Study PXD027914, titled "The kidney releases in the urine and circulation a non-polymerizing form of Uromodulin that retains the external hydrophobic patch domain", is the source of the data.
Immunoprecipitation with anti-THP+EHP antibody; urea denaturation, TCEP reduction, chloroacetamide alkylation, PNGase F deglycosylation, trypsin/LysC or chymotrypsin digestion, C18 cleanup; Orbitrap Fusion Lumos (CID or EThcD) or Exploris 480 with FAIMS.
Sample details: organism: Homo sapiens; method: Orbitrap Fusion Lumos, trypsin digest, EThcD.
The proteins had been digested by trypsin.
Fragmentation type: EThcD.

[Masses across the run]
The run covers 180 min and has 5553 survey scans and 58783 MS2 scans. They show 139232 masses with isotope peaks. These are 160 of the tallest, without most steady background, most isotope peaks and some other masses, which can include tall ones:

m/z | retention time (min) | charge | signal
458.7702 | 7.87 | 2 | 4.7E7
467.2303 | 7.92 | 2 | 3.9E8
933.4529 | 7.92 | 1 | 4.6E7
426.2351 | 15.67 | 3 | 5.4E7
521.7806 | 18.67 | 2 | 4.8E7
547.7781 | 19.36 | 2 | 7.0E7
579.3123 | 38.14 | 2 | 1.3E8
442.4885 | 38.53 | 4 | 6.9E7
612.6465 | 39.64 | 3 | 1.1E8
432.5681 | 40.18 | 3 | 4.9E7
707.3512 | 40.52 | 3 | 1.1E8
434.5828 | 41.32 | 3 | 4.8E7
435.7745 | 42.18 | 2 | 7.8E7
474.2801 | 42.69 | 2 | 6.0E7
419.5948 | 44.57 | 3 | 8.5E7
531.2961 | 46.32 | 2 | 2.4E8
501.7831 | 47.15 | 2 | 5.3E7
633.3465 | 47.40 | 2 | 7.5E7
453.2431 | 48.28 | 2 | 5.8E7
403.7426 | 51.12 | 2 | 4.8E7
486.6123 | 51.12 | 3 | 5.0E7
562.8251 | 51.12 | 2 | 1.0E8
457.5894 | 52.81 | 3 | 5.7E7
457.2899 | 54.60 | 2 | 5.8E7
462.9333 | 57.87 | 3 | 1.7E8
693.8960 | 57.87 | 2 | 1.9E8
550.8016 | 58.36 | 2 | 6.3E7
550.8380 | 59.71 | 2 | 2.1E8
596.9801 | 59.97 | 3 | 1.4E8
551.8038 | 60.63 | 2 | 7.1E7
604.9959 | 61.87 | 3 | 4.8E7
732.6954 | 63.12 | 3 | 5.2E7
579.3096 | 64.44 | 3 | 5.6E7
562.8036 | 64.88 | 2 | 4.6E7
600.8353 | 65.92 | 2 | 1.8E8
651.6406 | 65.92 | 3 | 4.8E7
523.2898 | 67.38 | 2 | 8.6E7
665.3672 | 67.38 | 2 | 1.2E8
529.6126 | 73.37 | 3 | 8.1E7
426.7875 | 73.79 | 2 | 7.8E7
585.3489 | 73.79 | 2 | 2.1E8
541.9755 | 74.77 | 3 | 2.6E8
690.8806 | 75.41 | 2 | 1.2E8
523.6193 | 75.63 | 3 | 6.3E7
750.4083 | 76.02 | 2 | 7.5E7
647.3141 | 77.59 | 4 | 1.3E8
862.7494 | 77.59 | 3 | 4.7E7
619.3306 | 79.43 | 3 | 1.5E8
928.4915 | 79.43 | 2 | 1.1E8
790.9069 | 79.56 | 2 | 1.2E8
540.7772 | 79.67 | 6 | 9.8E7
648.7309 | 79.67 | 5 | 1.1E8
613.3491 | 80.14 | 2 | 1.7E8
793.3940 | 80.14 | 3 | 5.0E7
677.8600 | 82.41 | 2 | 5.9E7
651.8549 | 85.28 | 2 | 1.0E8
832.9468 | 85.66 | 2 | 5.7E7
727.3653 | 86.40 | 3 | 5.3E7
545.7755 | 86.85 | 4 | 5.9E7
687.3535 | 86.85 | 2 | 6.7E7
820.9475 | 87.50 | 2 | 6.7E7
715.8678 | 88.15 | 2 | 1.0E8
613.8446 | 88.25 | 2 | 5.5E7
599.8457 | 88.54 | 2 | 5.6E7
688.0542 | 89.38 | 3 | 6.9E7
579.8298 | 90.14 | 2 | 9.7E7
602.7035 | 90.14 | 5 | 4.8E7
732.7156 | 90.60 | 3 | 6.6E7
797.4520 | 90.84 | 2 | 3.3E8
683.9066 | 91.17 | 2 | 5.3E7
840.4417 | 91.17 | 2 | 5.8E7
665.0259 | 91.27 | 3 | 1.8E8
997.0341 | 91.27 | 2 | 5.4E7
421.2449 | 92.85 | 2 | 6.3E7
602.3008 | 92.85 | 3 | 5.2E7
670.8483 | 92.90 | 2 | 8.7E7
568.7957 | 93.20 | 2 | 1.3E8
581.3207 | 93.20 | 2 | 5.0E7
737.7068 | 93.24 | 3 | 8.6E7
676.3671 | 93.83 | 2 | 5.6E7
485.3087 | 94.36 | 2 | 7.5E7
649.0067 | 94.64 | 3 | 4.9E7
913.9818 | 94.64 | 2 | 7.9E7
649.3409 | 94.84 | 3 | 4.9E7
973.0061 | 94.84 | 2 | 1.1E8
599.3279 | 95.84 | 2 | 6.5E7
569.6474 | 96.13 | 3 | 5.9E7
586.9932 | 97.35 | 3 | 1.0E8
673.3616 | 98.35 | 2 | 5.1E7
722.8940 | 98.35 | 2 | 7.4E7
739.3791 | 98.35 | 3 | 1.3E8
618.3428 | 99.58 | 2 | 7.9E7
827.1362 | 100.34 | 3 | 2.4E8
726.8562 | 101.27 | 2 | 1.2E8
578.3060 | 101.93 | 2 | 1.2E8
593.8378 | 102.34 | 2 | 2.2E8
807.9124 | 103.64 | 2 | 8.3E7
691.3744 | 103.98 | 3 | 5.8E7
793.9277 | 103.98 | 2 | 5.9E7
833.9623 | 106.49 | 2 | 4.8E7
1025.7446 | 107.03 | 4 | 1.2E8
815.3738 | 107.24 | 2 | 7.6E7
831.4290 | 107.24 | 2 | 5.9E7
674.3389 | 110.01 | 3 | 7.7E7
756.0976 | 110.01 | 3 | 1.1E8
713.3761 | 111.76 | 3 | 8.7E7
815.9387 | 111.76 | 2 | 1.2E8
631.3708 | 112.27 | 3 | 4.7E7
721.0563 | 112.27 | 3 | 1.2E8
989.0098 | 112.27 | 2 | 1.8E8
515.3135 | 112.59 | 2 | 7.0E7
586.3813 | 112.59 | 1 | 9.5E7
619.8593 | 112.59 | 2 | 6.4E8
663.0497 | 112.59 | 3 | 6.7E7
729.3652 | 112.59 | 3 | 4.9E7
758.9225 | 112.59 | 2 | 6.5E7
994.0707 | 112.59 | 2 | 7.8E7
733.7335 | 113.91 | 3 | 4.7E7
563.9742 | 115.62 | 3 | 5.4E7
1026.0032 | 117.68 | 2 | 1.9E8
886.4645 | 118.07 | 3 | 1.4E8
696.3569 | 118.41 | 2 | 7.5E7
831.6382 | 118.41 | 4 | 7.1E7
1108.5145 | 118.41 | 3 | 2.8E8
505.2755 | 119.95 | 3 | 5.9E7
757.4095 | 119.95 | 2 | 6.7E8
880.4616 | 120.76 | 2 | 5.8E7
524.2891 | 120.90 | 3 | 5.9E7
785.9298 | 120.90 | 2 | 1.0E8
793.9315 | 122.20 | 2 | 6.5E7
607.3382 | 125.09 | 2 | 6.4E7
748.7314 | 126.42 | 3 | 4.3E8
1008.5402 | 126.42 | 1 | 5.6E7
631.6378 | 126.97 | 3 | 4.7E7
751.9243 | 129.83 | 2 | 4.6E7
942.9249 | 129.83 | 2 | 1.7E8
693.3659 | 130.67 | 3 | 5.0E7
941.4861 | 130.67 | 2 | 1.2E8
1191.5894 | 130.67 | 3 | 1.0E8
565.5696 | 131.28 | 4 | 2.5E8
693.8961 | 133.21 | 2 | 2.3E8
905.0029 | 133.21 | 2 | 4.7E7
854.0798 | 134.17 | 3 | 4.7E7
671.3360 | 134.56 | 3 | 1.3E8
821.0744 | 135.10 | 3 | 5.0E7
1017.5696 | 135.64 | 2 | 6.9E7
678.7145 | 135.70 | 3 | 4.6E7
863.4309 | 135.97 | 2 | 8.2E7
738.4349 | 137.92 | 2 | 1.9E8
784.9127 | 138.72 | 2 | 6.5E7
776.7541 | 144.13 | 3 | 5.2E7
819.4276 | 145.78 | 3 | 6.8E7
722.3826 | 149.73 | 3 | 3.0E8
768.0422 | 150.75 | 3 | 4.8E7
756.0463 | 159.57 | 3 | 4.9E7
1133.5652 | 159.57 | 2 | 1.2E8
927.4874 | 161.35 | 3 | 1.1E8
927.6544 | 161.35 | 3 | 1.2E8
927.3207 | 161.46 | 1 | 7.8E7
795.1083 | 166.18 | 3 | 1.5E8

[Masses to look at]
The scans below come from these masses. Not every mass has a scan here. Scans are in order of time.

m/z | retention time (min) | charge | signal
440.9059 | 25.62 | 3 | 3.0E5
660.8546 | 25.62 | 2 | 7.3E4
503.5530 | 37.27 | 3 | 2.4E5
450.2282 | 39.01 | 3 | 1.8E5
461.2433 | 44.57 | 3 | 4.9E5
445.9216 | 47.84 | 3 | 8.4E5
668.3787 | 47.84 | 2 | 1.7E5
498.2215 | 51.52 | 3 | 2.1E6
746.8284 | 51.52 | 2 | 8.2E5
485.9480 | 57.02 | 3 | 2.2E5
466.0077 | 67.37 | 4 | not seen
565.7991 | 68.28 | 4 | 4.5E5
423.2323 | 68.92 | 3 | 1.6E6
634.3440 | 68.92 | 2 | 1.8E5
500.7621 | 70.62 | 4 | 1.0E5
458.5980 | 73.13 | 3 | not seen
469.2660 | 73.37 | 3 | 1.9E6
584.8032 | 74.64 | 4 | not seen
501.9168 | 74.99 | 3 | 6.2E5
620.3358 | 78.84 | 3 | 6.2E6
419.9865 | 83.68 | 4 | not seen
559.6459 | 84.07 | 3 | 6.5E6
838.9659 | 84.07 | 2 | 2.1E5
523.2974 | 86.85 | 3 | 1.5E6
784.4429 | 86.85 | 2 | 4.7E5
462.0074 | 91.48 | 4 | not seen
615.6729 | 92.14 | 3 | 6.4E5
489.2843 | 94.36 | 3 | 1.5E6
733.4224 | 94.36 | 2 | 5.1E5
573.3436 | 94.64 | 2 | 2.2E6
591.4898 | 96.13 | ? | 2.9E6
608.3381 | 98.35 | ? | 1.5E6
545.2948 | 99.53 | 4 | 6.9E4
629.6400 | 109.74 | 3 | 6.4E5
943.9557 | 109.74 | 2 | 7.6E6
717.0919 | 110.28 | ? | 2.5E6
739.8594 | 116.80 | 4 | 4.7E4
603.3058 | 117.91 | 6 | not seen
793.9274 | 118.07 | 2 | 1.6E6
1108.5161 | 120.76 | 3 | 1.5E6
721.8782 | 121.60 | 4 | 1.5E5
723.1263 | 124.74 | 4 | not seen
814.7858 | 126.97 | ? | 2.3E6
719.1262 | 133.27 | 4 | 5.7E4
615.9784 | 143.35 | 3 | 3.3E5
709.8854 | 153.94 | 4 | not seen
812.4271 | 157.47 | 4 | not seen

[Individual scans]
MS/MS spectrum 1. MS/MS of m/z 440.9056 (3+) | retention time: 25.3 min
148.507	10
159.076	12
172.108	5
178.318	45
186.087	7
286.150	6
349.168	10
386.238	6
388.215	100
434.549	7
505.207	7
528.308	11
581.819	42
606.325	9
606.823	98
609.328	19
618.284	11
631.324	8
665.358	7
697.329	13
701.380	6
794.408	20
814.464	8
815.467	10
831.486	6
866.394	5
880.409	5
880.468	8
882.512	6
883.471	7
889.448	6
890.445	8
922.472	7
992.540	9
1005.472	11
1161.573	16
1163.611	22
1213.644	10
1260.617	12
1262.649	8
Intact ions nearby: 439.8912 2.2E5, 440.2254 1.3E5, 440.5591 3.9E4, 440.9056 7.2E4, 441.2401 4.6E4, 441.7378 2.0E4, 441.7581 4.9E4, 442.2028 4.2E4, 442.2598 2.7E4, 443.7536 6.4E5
Hits: {"SAPGVVEHQALGR": "99%"}
Assignments: {"y11++": 581.82, "y11+++": 388.22, "z6": 665.36, "z9": 992.54, "z12++": 609.33, "b2": 159.08, "c6": 528.31, "c8": 794.41, "c9": 922.47, "c12": 1163.61}

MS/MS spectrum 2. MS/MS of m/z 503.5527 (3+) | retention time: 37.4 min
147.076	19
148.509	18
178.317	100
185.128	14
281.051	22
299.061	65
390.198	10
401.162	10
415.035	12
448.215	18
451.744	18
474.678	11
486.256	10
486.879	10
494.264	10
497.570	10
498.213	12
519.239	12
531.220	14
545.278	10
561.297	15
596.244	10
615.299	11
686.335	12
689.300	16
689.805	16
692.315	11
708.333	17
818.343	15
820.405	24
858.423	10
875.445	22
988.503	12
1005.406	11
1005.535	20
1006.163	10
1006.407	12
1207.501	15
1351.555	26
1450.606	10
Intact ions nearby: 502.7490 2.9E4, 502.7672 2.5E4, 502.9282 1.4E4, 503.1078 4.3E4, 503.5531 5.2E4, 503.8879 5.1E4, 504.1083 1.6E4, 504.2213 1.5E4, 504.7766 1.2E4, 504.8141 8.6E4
Hits: {"DHGESFQM[Oxidation]LESGR": "99%"}
Assignments: {"y4": 448.22, "y5": 561.30, "y6": 708.33, "z5": 545.28, "z6": 692.32, "z12++": 689.30, "b7++": 401.16, "b8++": 474.68, "b9++": 531.22, "c7": 818.34, "c10": 1207.50, "c12": 1351.56, "z12++ iso1": 689.81}

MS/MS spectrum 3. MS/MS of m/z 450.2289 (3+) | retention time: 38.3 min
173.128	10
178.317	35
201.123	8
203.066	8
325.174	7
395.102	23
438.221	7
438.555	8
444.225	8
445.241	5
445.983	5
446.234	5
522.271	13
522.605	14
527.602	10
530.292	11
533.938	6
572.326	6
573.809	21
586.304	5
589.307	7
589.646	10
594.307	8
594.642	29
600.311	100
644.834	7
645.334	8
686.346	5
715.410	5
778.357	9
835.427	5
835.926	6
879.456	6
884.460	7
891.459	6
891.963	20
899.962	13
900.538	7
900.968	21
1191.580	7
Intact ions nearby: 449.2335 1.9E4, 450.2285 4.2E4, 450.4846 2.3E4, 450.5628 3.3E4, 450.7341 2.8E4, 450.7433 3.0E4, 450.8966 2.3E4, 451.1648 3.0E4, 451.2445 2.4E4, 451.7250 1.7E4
Hits: {"DSSGISVDDVAKR": "90%"}
Assignments: {"y8++": 445.24, "y10++": 530.29, "y11++": 573.81, "z5": 572.33, "b2": 203.07, "c8": 778.36, "c12": 1191.58, "y6-NH3": 686.35, "p-H2O+++": 444.23}

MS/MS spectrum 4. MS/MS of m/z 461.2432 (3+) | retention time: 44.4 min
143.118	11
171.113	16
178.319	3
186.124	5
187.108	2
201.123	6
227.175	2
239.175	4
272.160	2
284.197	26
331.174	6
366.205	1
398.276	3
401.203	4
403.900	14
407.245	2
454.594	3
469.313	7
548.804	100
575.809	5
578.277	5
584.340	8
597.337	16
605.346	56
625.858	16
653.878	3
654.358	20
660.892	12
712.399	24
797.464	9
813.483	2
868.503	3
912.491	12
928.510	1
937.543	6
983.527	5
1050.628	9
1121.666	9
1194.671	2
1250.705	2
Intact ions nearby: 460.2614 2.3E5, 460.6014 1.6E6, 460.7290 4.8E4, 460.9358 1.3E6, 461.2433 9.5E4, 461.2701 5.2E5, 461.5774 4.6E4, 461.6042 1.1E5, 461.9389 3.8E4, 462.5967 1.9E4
Hits: no reliable match

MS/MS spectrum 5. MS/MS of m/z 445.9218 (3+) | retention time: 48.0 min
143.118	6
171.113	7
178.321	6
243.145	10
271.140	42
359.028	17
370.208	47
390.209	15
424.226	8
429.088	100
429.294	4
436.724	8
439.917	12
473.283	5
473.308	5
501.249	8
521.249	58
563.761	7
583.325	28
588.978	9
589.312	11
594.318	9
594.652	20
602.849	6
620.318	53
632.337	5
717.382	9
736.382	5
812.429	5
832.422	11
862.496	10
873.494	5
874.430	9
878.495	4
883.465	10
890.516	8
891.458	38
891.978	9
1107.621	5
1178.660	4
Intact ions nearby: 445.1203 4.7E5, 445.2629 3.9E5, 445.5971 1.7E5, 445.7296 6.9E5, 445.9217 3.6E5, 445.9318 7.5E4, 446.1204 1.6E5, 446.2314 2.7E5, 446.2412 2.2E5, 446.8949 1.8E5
Hits: {"GLSGNIIGLHQAR": "90%"}
Assignments: {"y11++": 583.33, "b2": 171.11, "c11": 1107.62, "c12": 1178.66, "y8-NH3": 890.52, "a2": 143.12, "p-H2O+++": 439.92}

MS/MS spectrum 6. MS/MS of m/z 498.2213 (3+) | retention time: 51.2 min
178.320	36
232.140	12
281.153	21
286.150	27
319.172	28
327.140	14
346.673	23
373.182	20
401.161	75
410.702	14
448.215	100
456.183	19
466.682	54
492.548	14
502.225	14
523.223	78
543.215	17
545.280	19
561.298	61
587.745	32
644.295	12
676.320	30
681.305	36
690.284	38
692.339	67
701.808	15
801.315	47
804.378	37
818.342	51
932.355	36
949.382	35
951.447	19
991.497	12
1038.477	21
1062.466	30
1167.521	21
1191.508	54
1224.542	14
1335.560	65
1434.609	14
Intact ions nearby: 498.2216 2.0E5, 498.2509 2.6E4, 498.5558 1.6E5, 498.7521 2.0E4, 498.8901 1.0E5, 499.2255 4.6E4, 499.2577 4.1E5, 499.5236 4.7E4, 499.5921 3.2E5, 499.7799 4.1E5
Relative to scan 2, this peptide measures about 15.99 Da lighter. Recurring here: scan 2's b7++, c7, y4, y5 and z5. Moved by the same mass, divided by the ion's charge: scan 2's b8++ to 466.68, b9++ to 523.22, c10 to 1191.51, c12 to 1335.56, y6 to 692.34.
Hits: {"DHGESFQMLESGR": "99%"}
Assignments: {"y2": 232.14, "y3": 319.17, "y4": 448.22, "y5": 561.30, "y5++": 281.15, "y6": 692.34, "y6++": 346.67, "y7++": 410.70, "z5": 545.28, "z6": 676.32, "z7": 804.38, "z8": 951.45, "z9": 1038.48, "z10": 1167.52, "z11": 1224.54, "z12++": 681.31, "b7": 801.32, "b7++": 401.16, "b8": 932.36, "b8++": 466.68, "b9++": 523.22, "b10++": 587.75, "c3": 327.14, "c4": 456.18, "c5": 543.22, "c6": 690.28, "c7": 818.34, "c8": 949.38, "c9": 1062.47, "c10": 1191.51, "c12": 1335.56, "p-NH3+++": 492.55}

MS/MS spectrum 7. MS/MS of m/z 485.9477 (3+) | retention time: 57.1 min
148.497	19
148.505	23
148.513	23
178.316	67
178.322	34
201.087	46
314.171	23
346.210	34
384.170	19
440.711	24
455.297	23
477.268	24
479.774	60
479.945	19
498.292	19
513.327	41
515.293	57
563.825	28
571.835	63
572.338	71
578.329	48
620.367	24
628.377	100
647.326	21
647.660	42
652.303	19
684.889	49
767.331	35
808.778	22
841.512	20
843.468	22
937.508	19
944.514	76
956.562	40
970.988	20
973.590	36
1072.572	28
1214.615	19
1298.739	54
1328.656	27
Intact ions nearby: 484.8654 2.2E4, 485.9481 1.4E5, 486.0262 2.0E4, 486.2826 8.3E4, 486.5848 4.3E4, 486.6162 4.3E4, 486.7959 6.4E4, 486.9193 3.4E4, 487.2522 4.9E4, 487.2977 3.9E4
Hits: {"AELLAGDRTQILR": "99%"}
Assignments: {"y8++": 479.77, "y9++": 515.29, "y10++": 571.84, "y11++": 628.38, "z4": 513.33, "z10++": 563.83, "z11++": 620.37, "z12++": 684.89, "b2": 201.09, "b3": 314.17, "b5": 498.29, "c6": 572.34, "c8": 843.47, "c9": 944.51, "c10": 1072.57, "c12": 1298.74, "p-H2O+++": 479.95}

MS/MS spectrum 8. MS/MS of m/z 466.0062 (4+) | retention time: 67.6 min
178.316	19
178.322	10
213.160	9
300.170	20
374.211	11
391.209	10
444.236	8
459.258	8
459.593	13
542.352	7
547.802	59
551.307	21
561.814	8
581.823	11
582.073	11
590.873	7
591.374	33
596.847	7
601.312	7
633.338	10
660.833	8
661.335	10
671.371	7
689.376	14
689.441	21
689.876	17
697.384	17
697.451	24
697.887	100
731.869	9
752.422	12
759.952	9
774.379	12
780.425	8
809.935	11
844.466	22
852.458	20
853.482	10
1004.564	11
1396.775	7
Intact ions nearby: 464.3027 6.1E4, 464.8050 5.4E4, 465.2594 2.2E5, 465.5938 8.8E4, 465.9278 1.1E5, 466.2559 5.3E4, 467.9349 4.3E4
Hits: {"LGDVLSHM[Oxidation]YLASAALKR": "90%"}
Assignments: {"z5": 542.35, "z14++": 780.43, "c12++": 660.83, "c14++": 731.87, "c16++": 852.46, "c12++ iso1": 661.34}

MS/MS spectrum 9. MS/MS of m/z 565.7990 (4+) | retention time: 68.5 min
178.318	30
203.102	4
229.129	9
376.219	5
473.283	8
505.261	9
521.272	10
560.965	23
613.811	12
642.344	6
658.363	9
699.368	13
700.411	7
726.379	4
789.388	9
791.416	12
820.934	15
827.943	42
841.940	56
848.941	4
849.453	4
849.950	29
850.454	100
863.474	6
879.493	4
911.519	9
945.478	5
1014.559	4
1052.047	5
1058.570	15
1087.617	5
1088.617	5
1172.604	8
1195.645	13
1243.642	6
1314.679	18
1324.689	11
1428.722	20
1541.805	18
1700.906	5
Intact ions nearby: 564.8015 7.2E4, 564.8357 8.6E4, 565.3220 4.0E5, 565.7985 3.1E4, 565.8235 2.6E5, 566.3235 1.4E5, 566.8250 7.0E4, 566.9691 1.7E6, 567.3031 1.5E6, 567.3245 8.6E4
Hits: unknown

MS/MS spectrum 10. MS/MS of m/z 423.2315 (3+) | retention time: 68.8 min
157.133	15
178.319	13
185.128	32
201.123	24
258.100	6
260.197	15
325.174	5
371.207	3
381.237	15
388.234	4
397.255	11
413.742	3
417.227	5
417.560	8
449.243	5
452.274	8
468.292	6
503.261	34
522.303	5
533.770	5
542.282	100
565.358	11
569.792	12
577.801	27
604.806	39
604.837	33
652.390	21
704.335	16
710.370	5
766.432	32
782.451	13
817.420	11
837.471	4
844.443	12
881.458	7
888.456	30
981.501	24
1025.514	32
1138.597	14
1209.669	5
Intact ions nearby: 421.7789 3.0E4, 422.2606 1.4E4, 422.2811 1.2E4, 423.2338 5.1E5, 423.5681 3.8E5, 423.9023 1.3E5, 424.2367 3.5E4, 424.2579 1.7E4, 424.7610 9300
Hits: {"LAWDNSLAHLK": "99%"}
Assignments: {"y2": 260.20, "y3": 397.26, "y4": 468.29, "y7": 782.45, "y8++": 449.24, "y9++": 542.28, "y10++": 577.80, "z3": 381.24, "z4": 452.27, "z5": 565.36, "z6": 652.39, "z7": 766.43, "z8": 881.46, "z10++": 569.79, "b2": 185.13, "b3": 371.21, "c3": 388.23, "c4": 503.26, "c6": 704.34, "c7": 817.42, "c8": 888.46, "c9": 1025.51, "c10": 1138.60, "y9-NH3++": 533.77, "a2": 157.13, "p-H2O+++": 417.23, "p-NH3+++": 417.56, "SL internal": 201.12}

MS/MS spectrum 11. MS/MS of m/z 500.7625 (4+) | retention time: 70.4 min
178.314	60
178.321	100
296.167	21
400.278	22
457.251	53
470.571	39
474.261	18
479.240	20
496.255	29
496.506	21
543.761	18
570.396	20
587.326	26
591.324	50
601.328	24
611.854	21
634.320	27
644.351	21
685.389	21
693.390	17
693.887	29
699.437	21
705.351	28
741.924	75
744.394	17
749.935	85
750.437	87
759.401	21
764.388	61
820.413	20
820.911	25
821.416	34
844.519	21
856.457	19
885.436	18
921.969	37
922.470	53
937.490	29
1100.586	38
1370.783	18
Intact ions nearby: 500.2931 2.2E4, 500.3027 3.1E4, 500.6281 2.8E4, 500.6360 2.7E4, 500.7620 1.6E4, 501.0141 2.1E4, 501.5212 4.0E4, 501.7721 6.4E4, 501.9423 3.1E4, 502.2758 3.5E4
Hits: {"TIESSREHENLITALMR": "99%"}
Assignments: {"y5": 591.32, "y5++": 296.17, "z4": 474.26, "z14++": 820.91, "z15++": 885.44, "b12++": 705.35, "b12+++": 470.57, "c7": 820.41, "c8++": 479.24, "c9++": 543.76, "c13++": 764.39, "c15++": 856.46, "c16++": 921.97, "p-H2O++++": 496.26, "p-NH3++++": 496.51, "z14++ iso1": 821.42, "c16++ iso1": 922.47}

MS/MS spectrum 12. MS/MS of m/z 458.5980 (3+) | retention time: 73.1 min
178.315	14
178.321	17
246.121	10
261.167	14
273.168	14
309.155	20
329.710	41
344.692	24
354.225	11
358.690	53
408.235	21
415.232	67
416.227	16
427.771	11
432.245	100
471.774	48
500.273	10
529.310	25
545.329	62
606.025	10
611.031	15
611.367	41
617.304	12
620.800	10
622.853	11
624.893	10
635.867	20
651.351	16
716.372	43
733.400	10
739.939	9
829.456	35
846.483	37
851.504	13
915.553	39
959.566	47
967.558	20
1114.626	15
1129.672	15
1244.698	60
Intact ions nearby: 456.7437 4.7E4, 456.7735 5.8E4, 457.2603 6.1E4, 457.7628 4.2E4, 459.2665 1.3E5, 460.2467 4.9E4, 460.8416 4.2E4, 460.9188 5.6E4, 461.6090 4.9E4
Hits: {"SRFEPVLIGIDK": "99%"}
Assignments: {"y4": 432.25, "y5": 545.33, "y5++": 273.17, "y6++": 329.71, "y8++": 427.77, "z2": 246.12, "z4": 416.23, "z5": 529.31, "z9": 967.56, "z10": 1114.63, "z11++": 635.87, "b5": 617.30, "b5++": 309.16, "b6": 716.37, "b6++": 358.69, "b7": 829.46, "b7++": 415.23, "b8++": 471.77, "c2": 261.17, "c3": 408.24, "c6": 733.40, "c7": 846.48, "c8": 959.57, "c10": 1129.67, "c11": 1244.70, "c11++": 622.85}

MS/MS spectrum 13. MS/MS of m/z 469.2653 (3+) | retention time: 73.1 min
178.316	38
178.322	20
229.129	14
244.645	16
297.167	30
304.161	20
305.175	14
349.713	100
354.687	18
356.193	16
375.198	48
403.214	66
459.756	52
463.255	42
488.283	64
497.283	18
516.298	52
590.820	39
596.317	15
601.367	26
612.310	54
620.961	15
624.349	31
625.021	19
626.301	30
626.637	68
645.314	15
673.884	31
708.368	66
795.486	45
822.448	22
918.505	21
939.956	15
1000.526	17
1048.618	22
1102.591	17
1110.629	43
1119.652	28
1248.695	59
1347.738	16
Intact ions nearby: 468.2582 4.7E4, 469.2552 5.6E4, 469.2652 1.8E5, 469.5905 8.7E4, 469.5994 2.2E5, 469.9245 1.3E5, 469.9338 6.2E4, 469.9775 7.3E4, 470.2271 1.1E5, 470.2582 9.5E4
Hits: {"AAHSIDLPLIAER": "99%"}
Assignments: {"y2": 304.16, "y3": 375.20, "y4": 488.28, "y4++": 244.65, "y5": 601.37, "y6++": 349.71, "z7": 795.49, "z10": 1110.63, "z11++": 624.35, "b7": 708.37, "b7++": 354.69, "b8++": 403.21, "b9": 918.51, "b9++": 459.76, "b10++": 516.30, "c3": 297.17, "c5": 497.28, "c6": 612.31, "c8": 822.45, "c10": 1048.62, "c11": 1119.65, "c12": 1248.70}

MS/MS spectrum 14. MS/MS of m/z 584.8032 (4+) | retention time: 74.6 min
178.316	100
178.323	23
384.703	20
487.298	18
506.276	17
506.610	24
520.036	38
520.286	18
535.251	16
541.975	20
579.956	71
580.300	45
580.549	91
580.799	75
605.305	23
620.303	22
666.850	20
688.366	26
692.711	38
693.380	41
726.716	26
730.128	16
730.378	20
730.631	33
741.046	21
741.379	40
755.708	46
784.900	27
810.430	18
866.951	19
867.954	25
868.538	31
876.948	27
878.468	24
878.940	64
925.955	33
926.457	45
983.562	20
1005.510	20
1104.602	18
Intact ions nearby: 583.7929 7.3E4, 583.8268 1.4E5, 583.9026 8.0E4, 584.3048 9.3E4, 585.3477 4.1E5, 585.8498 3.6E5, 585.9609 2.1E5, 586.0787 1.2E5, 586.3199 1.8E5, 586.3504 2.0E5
Hits: unassigned

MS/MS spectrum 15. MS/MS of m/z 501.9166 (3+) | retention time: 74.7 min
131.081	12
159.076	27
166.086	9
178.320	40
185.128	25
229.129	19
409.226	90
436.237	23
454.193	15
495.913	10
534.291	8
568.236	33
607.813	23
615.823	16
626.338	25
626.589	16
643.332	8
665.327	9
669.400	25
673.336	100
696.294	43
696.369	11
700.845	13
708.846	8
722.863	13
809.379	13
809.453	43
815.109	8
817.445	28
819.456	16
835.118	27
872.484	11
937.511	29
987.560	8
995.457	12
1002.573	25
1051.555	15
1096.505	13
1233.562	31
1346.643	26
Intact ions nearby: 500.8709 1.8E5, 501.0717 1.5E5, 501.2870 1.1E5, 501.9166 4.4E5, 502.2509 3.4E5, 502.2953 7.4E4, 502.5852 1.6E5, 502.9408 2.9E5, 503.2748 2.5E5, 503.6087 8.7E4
Hits: {"SADYNQLWTHLR": "99%"}
Assignments: {"y8++": 534.29, "y9++": 615.82, "y10++": 673.34, "z5": 696.37, "z6": 809.45, "z7": 937.51, "z8": 1051.56, "z9++": 607.81, "z11++": 700.85, "b2": 159.08, "c4": 454.19, "c5": 568.24, "c6": 696.29, "c7": 809.38, "c8": 995.46, "c9": 1096.51, "c10": 1233.56, "c11": 1346.64, "a2": 131.08, "p-H2O+++": 495.91}

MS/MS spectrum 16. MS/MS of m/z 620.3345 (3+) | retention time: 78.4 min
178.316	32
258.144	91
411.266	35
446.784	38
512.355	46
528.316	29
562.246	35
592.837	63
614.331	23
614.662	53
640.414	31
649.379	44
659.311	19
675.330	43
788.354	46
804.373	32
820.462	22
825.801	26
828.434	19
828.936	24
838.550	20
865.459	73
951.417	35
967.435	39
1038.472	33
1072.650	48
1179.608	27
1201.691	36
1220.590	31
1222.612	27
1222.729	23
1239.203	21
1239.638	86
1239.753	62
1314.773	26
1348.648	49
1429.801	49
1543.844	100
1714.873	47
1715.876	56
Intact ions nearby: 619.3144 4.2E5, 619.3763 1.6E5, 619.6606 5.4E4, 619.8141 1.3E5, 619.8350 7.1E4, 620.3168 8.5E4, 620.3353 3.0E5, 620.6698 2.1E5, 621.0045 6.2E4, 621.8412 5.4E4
Hits: {"KIPVGQVVAYELDNEGK": "99%"}
Assignments: {"y5": 562.25, "y6": 675.33, "y7": 804.37, "y8": 967.44, "y9": 1038.47, "z6": 659.31, "z7": 788.35, "z8": 951.42, "z11": 1220.59, "z12": 1348.65, "z16": 1714.87, "b8++": 411.27, "b9++": 446.78, "b10++": 528.32, "b11++": 592.84, "b12++": 649.38, "b15++": 828.43, "c5": 512.36, "c6": 640.41, "c8": 838.55, "c10": 1072.65, "c11": 1201.69, "c12": 1314.77, "c13": 1429.80, "c14": 1543.84, "c16++": 865.46, "z16+H": 1715.88, "p-H2O+++": 614.33, "p-NH3+++": 614.66, "b15++ iso1": 828.94}

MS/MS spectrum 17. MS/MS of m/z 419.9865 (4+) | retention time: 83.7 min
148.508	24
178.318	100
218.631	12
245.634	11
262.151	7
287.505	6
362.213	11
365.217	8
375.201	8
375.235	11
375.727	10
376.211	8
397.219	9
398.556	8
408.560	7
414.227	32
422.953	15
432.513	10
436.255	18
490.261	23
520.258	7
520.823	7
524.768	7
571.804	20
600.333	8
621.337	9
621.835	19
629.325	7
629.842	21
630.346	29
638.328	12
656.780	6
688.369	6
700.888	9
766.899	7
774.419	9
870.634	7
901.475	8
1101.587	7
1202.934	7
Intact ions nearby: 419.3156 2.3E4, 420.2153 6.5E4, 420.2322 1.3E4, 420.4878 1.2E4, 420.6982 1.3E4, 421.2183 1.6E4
Hits: {"KASEDALLKDAVAAFK": "90%"}
Assignments: {"y3": 365.22, "y4": 436.26, "y4++": 218.63, "z15++": 766.90, "b11++": 571.80, "b12++": 621.34, "c12++": 629.84, "c14++": 700.89, "c15++": 774.42, "c12++ iso1": 630.35}

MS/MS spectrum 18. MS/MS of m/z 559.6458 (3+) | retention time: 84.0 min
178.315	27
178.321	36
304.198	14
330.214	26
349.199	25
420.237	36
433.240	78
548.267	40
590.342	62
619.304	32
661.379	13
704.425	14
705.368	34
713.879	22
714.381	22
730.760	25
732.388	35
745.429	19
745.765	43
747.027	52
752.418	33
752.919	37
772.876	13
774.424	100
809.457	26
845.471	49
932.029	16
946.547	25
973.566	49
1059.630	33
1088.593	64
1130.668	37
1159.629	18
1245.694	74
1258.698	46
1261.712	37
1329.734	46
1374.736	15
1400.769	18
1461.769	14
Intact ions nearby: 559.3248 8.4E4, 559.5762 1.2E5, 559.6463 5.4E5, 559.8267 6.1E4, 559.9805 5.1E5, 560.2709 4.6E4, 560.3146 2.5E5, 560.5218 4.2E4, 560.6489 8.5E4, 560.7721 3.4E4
Hits: {"KASEDALLKDAVAAFK": "99%"}
Assignments: {"y12": 1261.71, "z3": 349.20, "z4": 420.24, "z6": 590.34, "z7": 705.37, "z9": 946.55, "z10": 1059.63, "z11": 1130.67, "z12": 1245.69, "z13": 1374.74, "z14": 1461.77, "c3": 304.20, "c4": 433.24, "c5": 548.27, "c6": 619.30, "c7": 732.39, "c8": 845.47, "c9": 973.57, "c10": 1088.59, "c11": 1159.63, "c12": 1258.70, "c13": 1329.73, "c14": 1400.77, "c15++": 774.42}

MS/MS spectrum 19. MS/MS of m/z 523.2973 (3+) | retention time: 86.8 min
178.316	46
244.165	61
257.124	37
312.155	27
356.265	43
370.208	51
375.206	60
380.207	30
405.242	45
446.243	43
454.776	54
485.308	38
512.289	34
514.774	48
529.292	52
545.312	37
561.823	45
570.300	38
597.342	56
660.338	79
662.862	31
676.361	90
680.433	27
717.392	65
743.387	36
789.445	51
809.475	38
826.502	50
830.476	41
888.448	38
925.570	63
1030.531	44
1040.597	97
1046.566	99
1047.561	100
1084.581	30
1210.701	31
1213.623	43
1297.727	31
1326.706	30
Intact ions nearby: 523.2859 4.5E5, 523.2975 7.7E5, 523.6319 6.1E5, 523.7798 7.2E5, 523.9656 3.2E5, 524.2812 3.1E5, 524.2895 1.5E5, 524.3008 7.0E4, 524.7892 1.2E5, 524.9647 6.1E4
Hits: {"KPLEIVEVDVAMPK": "99%"}
Assignments: {"y2": 244.17, "y3": 375.21, "y4": 446.24, "y5": 545.31, "y6": 660.34, "y7++": 380.21, "y8": 888.45, "z5": 529.29, "z7": 743.39, "z10": 1084.58, "z11": 1213.62, "z12": 1326.71, "b6": 680.43, "b7": 809.48, "b7++": 405.24, "b8++": 454.78, "b9++": 512.29, "b10++": 561.82, "b11++": 597.34, "b12++": 662.86, "c3": 356.27, "c4": 485.31, "c7": 826.50, "c8": 925.57, "c9": 1040.60, "c11": 1210.70}

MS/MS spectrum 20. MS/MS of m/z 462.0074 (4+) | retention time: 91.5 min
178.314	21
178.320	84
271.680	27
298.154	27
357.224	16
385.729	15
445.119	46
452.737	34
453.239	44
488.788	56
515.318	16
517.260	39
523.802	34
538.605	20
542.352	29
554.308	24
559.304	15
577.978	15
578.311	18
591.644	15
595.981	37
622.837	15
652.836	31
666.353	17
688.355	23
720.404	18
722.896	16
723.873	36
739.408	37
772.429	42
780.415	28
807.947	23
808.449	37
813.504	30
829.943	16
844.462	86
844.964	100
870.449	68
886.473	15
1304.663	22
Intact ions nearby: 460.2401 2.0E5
Compared with scan 8, this peptide measures about 16.00 Da lighter. Shared peaks include that scan's z5. Shifted by that mass, divided by the ion's charge: scan 8's c12++ to 652.84, c14++ to 723.87, c16++ to 844.46, z14++ to 772.43.
Hits: {"LGDVLSHMYLASAALKR": "99%"}
Assignments: {"y16+++": 577.98, "z5": 542.35, "z5++": 271.68, "z8": 813.50, "z9++": 488.79, "z10++": 554.31, "z11++": 622.84, "z12++": 666.35, "z13++": 722.90, "z14++": 772.43, "z15++": 829.94, "c5": 515.32, "c7": 739.41, "c8": 870.45, "c9++": 517.26, "c12": 1304.66, "c12++": 652.84, "c13++": 688.36, "c14++": 723.87, "c15++": 780.42, "c16++": 844.46, "y16+++ iso1": 578.31, "c16++ iso1": 844.96}

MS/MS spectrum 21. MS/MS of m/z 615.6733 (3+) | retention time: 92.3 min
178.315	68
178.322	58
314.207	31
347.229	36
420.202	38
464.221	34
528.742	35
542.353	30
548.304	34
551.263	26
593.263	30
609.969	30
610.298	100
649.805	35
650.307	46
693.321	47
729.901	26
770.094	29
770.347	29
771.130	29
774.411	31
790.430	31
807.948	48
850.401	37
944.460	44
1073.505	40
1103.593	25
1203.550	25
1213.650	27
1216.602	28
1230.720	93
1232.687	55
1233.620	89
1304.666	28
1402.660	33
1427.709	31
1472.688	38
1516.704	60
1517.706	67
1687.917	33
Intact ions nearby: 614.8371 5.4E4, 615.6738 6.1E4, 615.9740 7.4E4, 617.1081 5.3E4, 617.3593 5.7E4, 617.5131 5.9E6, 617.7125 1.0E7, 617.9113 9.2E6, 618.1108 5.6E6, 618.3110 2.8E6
Hits: {"LGDVLSHMYLASAALKR": "60%", "something unlisted": "40%"}
Assignments: {"z5": 542.35, "c12": 1304.67, "c16": 1687.92}

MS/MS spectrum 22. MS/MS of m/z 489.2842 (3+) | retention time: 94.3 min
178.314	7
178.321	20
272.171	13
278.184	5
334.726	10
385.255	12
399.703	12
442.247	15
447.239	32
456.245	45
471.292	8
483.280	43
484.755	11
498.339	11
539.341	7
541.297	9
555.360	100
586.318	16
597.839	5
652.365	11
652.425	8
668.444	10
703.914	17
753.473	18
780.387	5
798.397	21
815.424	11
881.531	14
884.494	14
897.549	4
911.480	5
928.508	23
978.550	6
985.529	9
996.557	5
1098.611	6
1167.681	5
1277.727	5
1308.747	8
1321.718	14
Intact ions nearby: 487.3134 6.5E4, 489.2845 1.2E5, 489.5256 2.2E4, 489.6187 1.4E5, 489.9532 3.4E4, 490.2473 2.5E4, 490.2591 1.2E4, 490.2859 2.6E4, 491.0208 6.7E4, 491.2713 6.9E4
Hits: {"KDPLDQTIGLIPR": "99%"}
Assignments: {"y2": 272.17, "y3": 385.26, "y4": 498.34, "y5": 555.36, "y5++": 278.18, "y6": 668.44, "y6++": 334.73, "y8": 897.55, "z5": 539.34, "z6": 652.43, "z7": 753.47, "z8": 881.53, "z9": 996.56, "z12": 1321.72, "b7": 798.40, "b7++": 399.70, "b8": 911.48, "b8++": 456.25, "b9++": 484.76, "b10++": 541.30, "b11++": 597.84, "c4": 471.29, "c5": 586.32, "c7": 815.42, "c8": 928.51, "c9": 985.53, "c10": 1098.61, "c12": 1308.75, "b7-H2O": 780.39, "b8-H2O++": 447.24, "p-H2O+++": 483.28}

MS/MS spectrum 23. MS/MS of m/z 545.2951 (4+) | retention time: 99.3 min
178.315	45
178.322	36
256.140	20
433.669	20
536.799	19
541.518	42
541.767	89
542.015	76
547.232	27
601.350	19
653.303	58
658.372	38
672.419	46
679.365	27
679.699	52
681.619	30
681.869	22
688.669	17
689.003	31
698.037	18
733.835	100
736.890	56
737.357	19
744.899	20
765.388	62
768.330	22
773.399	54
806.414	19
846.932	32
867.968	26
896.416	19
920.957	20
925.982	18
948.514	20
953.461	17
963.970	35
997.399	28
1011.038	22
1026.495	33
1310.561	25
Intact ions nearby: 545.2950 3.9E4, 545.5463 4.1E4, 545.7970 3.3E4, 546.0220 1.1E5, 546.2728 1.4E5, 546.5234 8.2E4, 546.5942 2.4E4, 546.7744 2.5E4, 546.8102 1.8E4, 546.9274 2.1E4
Hits: {"AAGLDVFEKEPLDHASPLLR": "90%"}
Assignments: {"y18+++": 679.37, "z13++": 744.90, "z15++": 867.97, "c9": 948.51, "c19++": 1011.04, "y18+++ iso1": 679.70}

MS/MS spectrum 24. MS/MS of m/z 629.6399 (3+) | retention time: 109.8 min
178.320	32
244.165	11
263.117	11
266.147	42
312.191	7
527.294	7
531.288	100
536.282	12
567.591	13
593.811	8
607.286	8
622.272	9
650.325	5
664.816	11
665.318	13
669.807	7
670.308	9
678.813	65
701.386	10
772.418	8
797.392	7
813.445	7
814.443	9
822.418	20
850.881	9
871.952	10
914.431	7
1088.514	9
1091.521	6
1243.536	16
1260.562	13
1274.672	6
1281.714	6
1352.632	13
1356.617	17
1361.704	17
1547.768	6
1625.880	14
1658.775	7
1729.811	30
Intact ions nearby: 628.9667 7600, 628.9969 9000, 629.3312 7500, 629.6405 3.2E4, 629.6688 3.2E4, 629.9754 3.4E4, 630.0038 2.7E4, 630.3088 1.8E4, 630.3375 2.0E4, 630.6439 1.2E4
Hits: {"GFSINNFQYDGIPSTAR": "99%"}
Assignments: {"y5": 531.29, "y5++": 266.15, "y7": 701.39, "z10": 1091.52, "z12": 1352.63, "b11": 1243.54, "b12": 1356.62, "c5": 536.28, "c6": 650.33, "c7": 797.39, "c9": 1088.51, "c11": 1260.56, "c15": 1658.78, "c16": 1729.81}

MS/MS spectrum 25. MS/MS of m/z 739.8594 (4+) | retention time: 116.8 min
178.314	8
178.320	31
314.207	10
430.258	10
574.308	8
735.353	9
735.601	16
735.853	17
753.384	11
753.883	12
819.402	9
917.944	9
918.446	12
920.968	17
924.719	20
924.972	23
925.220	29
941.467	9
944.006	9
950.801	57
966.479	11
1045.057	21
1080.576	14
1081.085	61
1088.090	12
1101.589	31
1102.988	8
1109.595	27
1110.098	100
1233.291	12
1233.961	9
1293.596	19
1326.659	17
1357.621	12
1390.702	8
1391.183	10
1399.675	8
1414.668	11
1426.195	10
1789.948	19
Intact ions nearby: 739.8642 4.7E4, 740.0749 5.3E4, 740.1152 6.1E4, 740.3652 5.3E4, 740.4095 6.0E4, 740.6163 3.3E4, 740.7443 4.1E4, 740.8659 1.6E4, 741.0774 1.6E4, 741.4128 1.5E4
Hits: {"C[Carbamidomethyl]EQILAYVEEAEAEASDAHARPAGQLK": "90%"}
Assignments: {"z11++": 574.31, "z15++": 753.38, "z18++": 917.94, "z26++": 1390.70, "c20++": 1102.99, "c24++": 1293.60, "c25++": 1357.62, "p-H2O++++": 735.35, "p-NH3++++": 735.60, "p-NH3++++ iso1": 735.85, "z15++ iso1": 753.88, "z18++ iso1": 918.45}

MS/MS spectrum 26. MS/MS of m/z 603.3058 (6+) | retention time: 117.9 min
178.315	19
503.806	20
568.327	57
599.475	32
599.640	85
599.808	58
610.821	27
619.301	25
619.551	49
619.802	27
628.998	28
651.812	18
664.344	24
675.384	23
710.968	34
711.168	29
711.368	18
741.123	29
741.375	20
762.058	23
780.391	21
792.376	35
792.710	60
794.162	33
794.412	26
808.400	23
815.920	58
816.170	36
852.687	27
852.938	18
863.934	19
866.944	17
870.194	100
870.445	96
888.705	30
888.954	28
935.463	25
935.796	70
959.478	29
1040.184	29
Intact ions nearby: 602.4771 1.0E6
Hits: no reliable match

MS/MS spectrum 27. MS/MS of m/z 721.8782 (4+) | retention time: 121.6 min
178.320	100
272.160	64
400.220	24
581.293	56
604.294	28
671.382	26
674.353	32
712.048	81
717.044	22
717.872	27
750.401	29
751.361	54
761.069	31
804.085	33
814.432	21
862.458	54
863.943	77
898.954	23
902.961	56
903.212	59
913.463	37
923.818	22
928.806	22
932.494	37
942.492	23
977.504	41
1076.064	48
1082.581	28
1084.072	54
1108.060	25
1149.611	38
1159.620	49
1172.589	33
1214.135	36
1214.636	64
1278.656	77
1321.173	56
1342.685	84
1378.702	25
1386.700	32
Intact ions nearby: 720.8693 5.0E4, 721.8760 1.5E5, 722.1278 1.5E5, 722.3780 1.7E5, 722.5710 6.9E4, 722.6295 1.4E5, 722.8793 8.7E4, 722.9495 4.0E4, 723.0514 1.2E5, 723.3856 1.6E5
Hits: {"VQAVQQFGGNIKPDQLPAELFEEQAK": "99%"}
Assignments: {"y5": 604.29, "y6": 751.36, "y10++": 581.29, "z12": 1386.70, "z15++": 863.94, "z17++": 977.50, "z20++": 1108.06, "z24++": 1321.17, "b16++": 862.46, "c6": 671.38, "c9": 932.49, "c11": 1159.62, "c14++": 750.40, "c15++": 814.43, "c21++": 1149.61, "c22++": 1214.14, "c23++": 1278.66, "c24++": 1342.69, "c22++ iso1": 1214.64}

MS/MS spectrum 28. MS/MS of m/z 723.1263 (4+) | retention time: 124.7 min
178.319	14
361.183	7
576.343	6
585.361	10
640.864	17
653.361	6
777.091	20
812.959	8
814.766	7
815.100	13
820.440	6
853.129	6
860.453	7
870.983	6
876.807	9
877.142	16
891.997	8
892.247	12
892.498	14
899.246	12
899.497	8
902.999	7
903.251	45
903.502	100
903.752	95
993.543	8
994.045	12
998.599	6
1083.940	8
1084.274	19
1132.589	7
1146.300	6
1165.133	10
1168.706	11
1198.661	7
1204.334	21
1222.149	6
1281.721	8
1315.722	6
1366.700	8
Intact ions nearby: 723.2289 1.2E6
Hits: {"NNPEVHLIVLLIDERPEEVTEM[Oxidation]QR": "45%", "something unlisted": "55%"}
Assignments: {"c23++": 1366.70}

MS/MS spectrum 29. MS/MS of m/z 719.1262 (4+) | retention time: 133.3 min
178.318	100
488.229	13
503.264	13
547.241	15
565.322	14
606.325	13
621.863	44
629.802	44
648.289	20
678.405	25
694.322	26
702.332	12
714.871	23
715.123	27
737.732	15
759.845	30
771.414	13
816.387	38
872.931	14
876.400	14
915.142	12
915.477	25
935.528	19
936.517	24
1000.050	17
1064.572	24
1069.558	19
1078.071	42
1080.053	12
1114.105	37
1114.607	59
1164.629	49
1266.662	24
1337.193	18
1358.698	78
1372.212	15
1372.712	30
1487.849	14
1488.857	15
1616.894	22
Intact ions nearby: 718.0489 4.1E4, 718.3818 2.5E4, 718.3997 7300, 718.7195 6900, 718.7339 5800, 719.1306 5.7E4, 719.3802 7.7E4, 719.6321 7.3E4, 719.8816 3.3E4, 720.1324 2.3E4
Hits: {"NNPEVHLIVLLIDERPEEVTEMQR": "99%"}
Assignments: {"y11++": 702.33, "y12++": 759.85, "y13++": 816.39, "y14++": 872.93, "z4": 547.24, "z5": 648.29, "z7": 876.40, "z10++": 629.80, "z11++": 694.32, "z21++": 1266.66, "z23++": 1372.21, "z23+++": 915.14, "b10++": 565.32, "b11++": 621.86, "b12++": 678.41, "c13": 1487.85, "c14": 1616.89, "c16++": 935.53, "c17++": 1000.05, "c18++": 1064.57, "c19++": 1114.11, "c20++": 1164.63, "c23++": 1358.70, "p-NH3++++": 714.87, "p-NH3++++ iso1": 715.12, "z23+++ iso1": 915.48, "c19++ iso1": 1114.61, "z23++ iso1": 1372.71, "c13 iso1": 1488.86}

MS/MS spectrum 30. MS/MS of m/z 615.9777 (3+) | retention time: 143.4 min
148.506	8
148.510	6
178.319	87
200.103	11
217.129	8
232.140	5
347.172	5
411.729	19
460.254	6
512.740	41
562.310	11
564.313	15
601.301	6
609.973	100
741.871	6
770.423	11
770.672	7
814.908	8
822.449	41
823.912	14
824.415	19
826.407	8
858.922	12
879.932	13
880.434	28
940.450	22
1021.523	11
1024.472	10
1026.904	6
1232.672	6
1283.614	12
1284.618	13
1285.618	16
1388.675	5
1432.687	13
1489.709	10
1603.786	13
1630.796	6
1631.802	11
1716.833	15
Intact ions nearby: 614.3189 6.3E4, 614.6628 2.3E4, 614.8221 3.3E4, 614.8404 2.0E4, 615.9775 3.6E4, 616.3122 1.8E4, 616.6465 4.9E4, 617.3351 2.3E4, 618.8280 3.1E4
Hits: {"AQFISDFNTPFFGLNK": "99%"}
Assignments: {"y7": 822.45, "y7++": 411.73, "y14++": 823.91, "z5": 562.31, "z9": 1021.52, "z11": 1283.61, "z14": 1630.80, "z15++": 879.93, "b2": 200.10, "b3": 347.17, "b4": 460.25, "b9": 1024.47, "c2": 217.13, "c5": 564.31, "c7": 826.41, "c8": 940.45, "c11": 1285.62, "c12": 1432.69, "c13": 1489.71, "c15": 1716.83, "y13-NH3++": 741.87, "y14-H2O++": 814.91, "z11+H": 1284.62, "z14+H": 1631.80, "p-H2O+++": 609.97, "y14++ iso1": 824.42, "z15++ iso1": 880.43}

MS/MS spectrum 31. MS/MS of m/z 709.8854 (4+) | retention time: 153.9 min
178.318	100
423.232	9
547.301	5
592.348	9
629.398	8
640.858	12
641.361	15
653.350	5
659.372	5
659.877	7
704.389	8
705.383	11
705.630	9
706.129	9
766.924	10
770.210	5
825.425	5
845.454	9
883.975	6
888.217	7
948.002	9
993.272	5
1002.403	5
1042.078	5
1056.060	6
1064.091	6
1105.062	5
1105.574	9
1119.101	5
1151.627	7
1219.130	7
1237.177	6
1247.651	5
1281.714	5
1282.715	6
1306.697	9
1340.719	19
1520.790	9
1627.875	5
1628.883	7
Hits: unidentified

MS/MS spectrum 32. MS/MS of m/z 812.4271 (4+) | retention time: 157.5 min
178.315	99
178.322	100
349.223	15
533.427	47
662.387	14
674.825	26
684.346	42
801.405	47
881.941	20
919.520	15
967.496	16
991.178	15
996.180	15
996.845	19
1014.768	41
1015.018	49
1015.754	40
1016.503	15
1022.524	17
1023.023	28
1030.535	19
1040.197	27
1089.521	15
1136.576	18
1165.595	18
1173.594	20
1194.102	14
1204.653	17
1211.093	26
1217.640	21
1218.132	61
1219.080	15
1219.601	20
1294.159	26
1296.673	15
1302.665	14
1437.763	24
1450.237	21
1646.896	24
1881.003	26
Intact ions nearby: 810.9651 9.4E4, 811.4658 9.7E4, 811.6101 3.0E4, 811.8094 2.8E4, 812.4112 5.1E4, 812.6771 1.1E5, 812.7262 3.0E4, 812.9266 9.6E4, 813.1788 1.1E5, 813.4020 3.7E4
Hits: {"IFALAESLGGVESLIEHPAIMTHASIPADTR": "90%"}
Assignments: {"y9": 967.50, "y19++": 1030.54, "y29+++": 996.18, "z13++": 684.35, "z15++": 801.41, "z19++": 1022.52, "z21++": 1136.58, "z28++": 1450.24, "b29+++": 991.18, "c3": 349.22, "c6": 662.39, "c9": 919.52, "c12": 1204.65, "c16": 1646.90, "c18": 1881.00, "c23++": 1217.64, "c29+++": 996.85, "z19++ iso1": 1023.02}

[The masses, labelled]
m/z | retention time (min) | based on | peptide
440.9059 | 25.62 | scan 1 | SAPGVVEHQALGR
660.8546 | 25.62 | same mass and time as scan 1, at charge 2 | SAPGVVEHQALGR
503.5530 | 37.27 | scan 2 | DHGESFQM[Oxidation]LESGR
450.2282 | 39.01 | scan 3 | DSSGISVDDVAKR
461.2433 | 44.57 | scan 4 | unassigned
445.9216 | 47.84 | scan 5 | GLSGNIIGLHQAR
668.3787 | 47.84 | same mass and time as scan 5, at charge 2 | GLSGNIIGLHQAR
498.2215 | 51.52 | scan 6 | DHGESFQMLESGR
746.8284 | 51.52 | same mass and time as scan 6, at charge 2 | DHGESFQMLESGR
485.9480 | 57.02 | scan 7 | AELLAGDRTQILR
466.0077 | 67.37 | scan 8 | LGDVLSHM[Oxidation]YLASAALKR
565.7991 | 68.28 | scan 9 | unassigned
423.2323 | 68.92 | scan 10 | LAWDNSLAHLK
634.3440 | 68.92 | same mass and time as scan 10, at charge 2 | LAWDNSLAHLK
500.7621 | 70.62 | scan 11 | TIESSREHENLITALMR
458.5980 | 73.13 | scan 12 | SRFEPVLIGIDK
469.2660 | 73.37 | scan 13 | AAHSIDLPLIAER
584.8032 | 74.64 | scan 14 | unassigned
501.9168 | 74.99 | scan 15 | SADYNQLWTHLR
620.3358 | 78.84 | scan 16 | KIPVGQVVAYELDNEGK
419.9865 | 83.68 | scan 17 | KASEDALLKDAVAAFK
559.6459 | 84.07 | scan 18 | KASEDALLKDAVAAFK
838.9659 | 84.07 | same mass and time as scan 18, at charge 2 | KASEDALLKDAVAAFK
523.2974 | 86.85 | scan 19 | KPLEIVEVDVAMPK
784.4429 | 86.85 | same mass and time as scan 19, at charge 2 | KPLEIVEVDVAMPK
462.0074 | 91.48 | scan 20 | LGDVLSHMYLASAALKR
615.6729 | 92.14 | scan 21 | LGDVLSHMYLASAALKR (uncertain)
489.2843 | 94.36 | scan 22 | KDPLDQTIGLIPR
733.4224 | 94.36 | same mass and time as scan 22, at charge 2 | KDPLDQTIGLIPR
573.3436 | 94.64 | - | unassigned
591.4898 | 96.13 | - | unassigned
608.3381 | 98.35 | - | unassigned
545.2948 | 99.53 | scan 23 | AAGLDVFEKEPLDHASPLLR
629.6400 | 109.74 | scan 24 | GFSINNFQYDGIPSTAR
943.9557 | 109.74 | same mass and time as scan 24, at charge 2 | GFSINNFQYDGIPSTAR
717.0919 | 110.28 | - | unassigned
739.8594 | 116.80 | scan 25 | C[Carbamidomethyl]EQILAYVEEAEAEASDAHARPAGQLK
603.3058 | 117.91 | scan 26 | unassigned
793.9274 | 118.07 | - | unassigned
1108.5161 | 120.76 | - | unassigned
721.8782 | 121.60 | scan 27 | VQAVQQFGGNIKPDQLPAELFEEQAK
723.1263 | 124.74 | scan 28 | NNPEVHLIVLLIDERPEEVTEM[Oxidation]QR (only a guess)
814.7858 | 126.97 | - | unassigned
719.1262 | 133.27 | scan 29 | NNPEVHLIVLLIDERPEEVTEMQR
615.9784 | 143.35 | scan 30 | AQFISDFNTPFFGLNK
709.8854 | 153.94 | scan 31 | unassigned
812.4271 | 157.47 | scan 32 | IFALAESLGGVESLIEHPAIMTHASIPADTR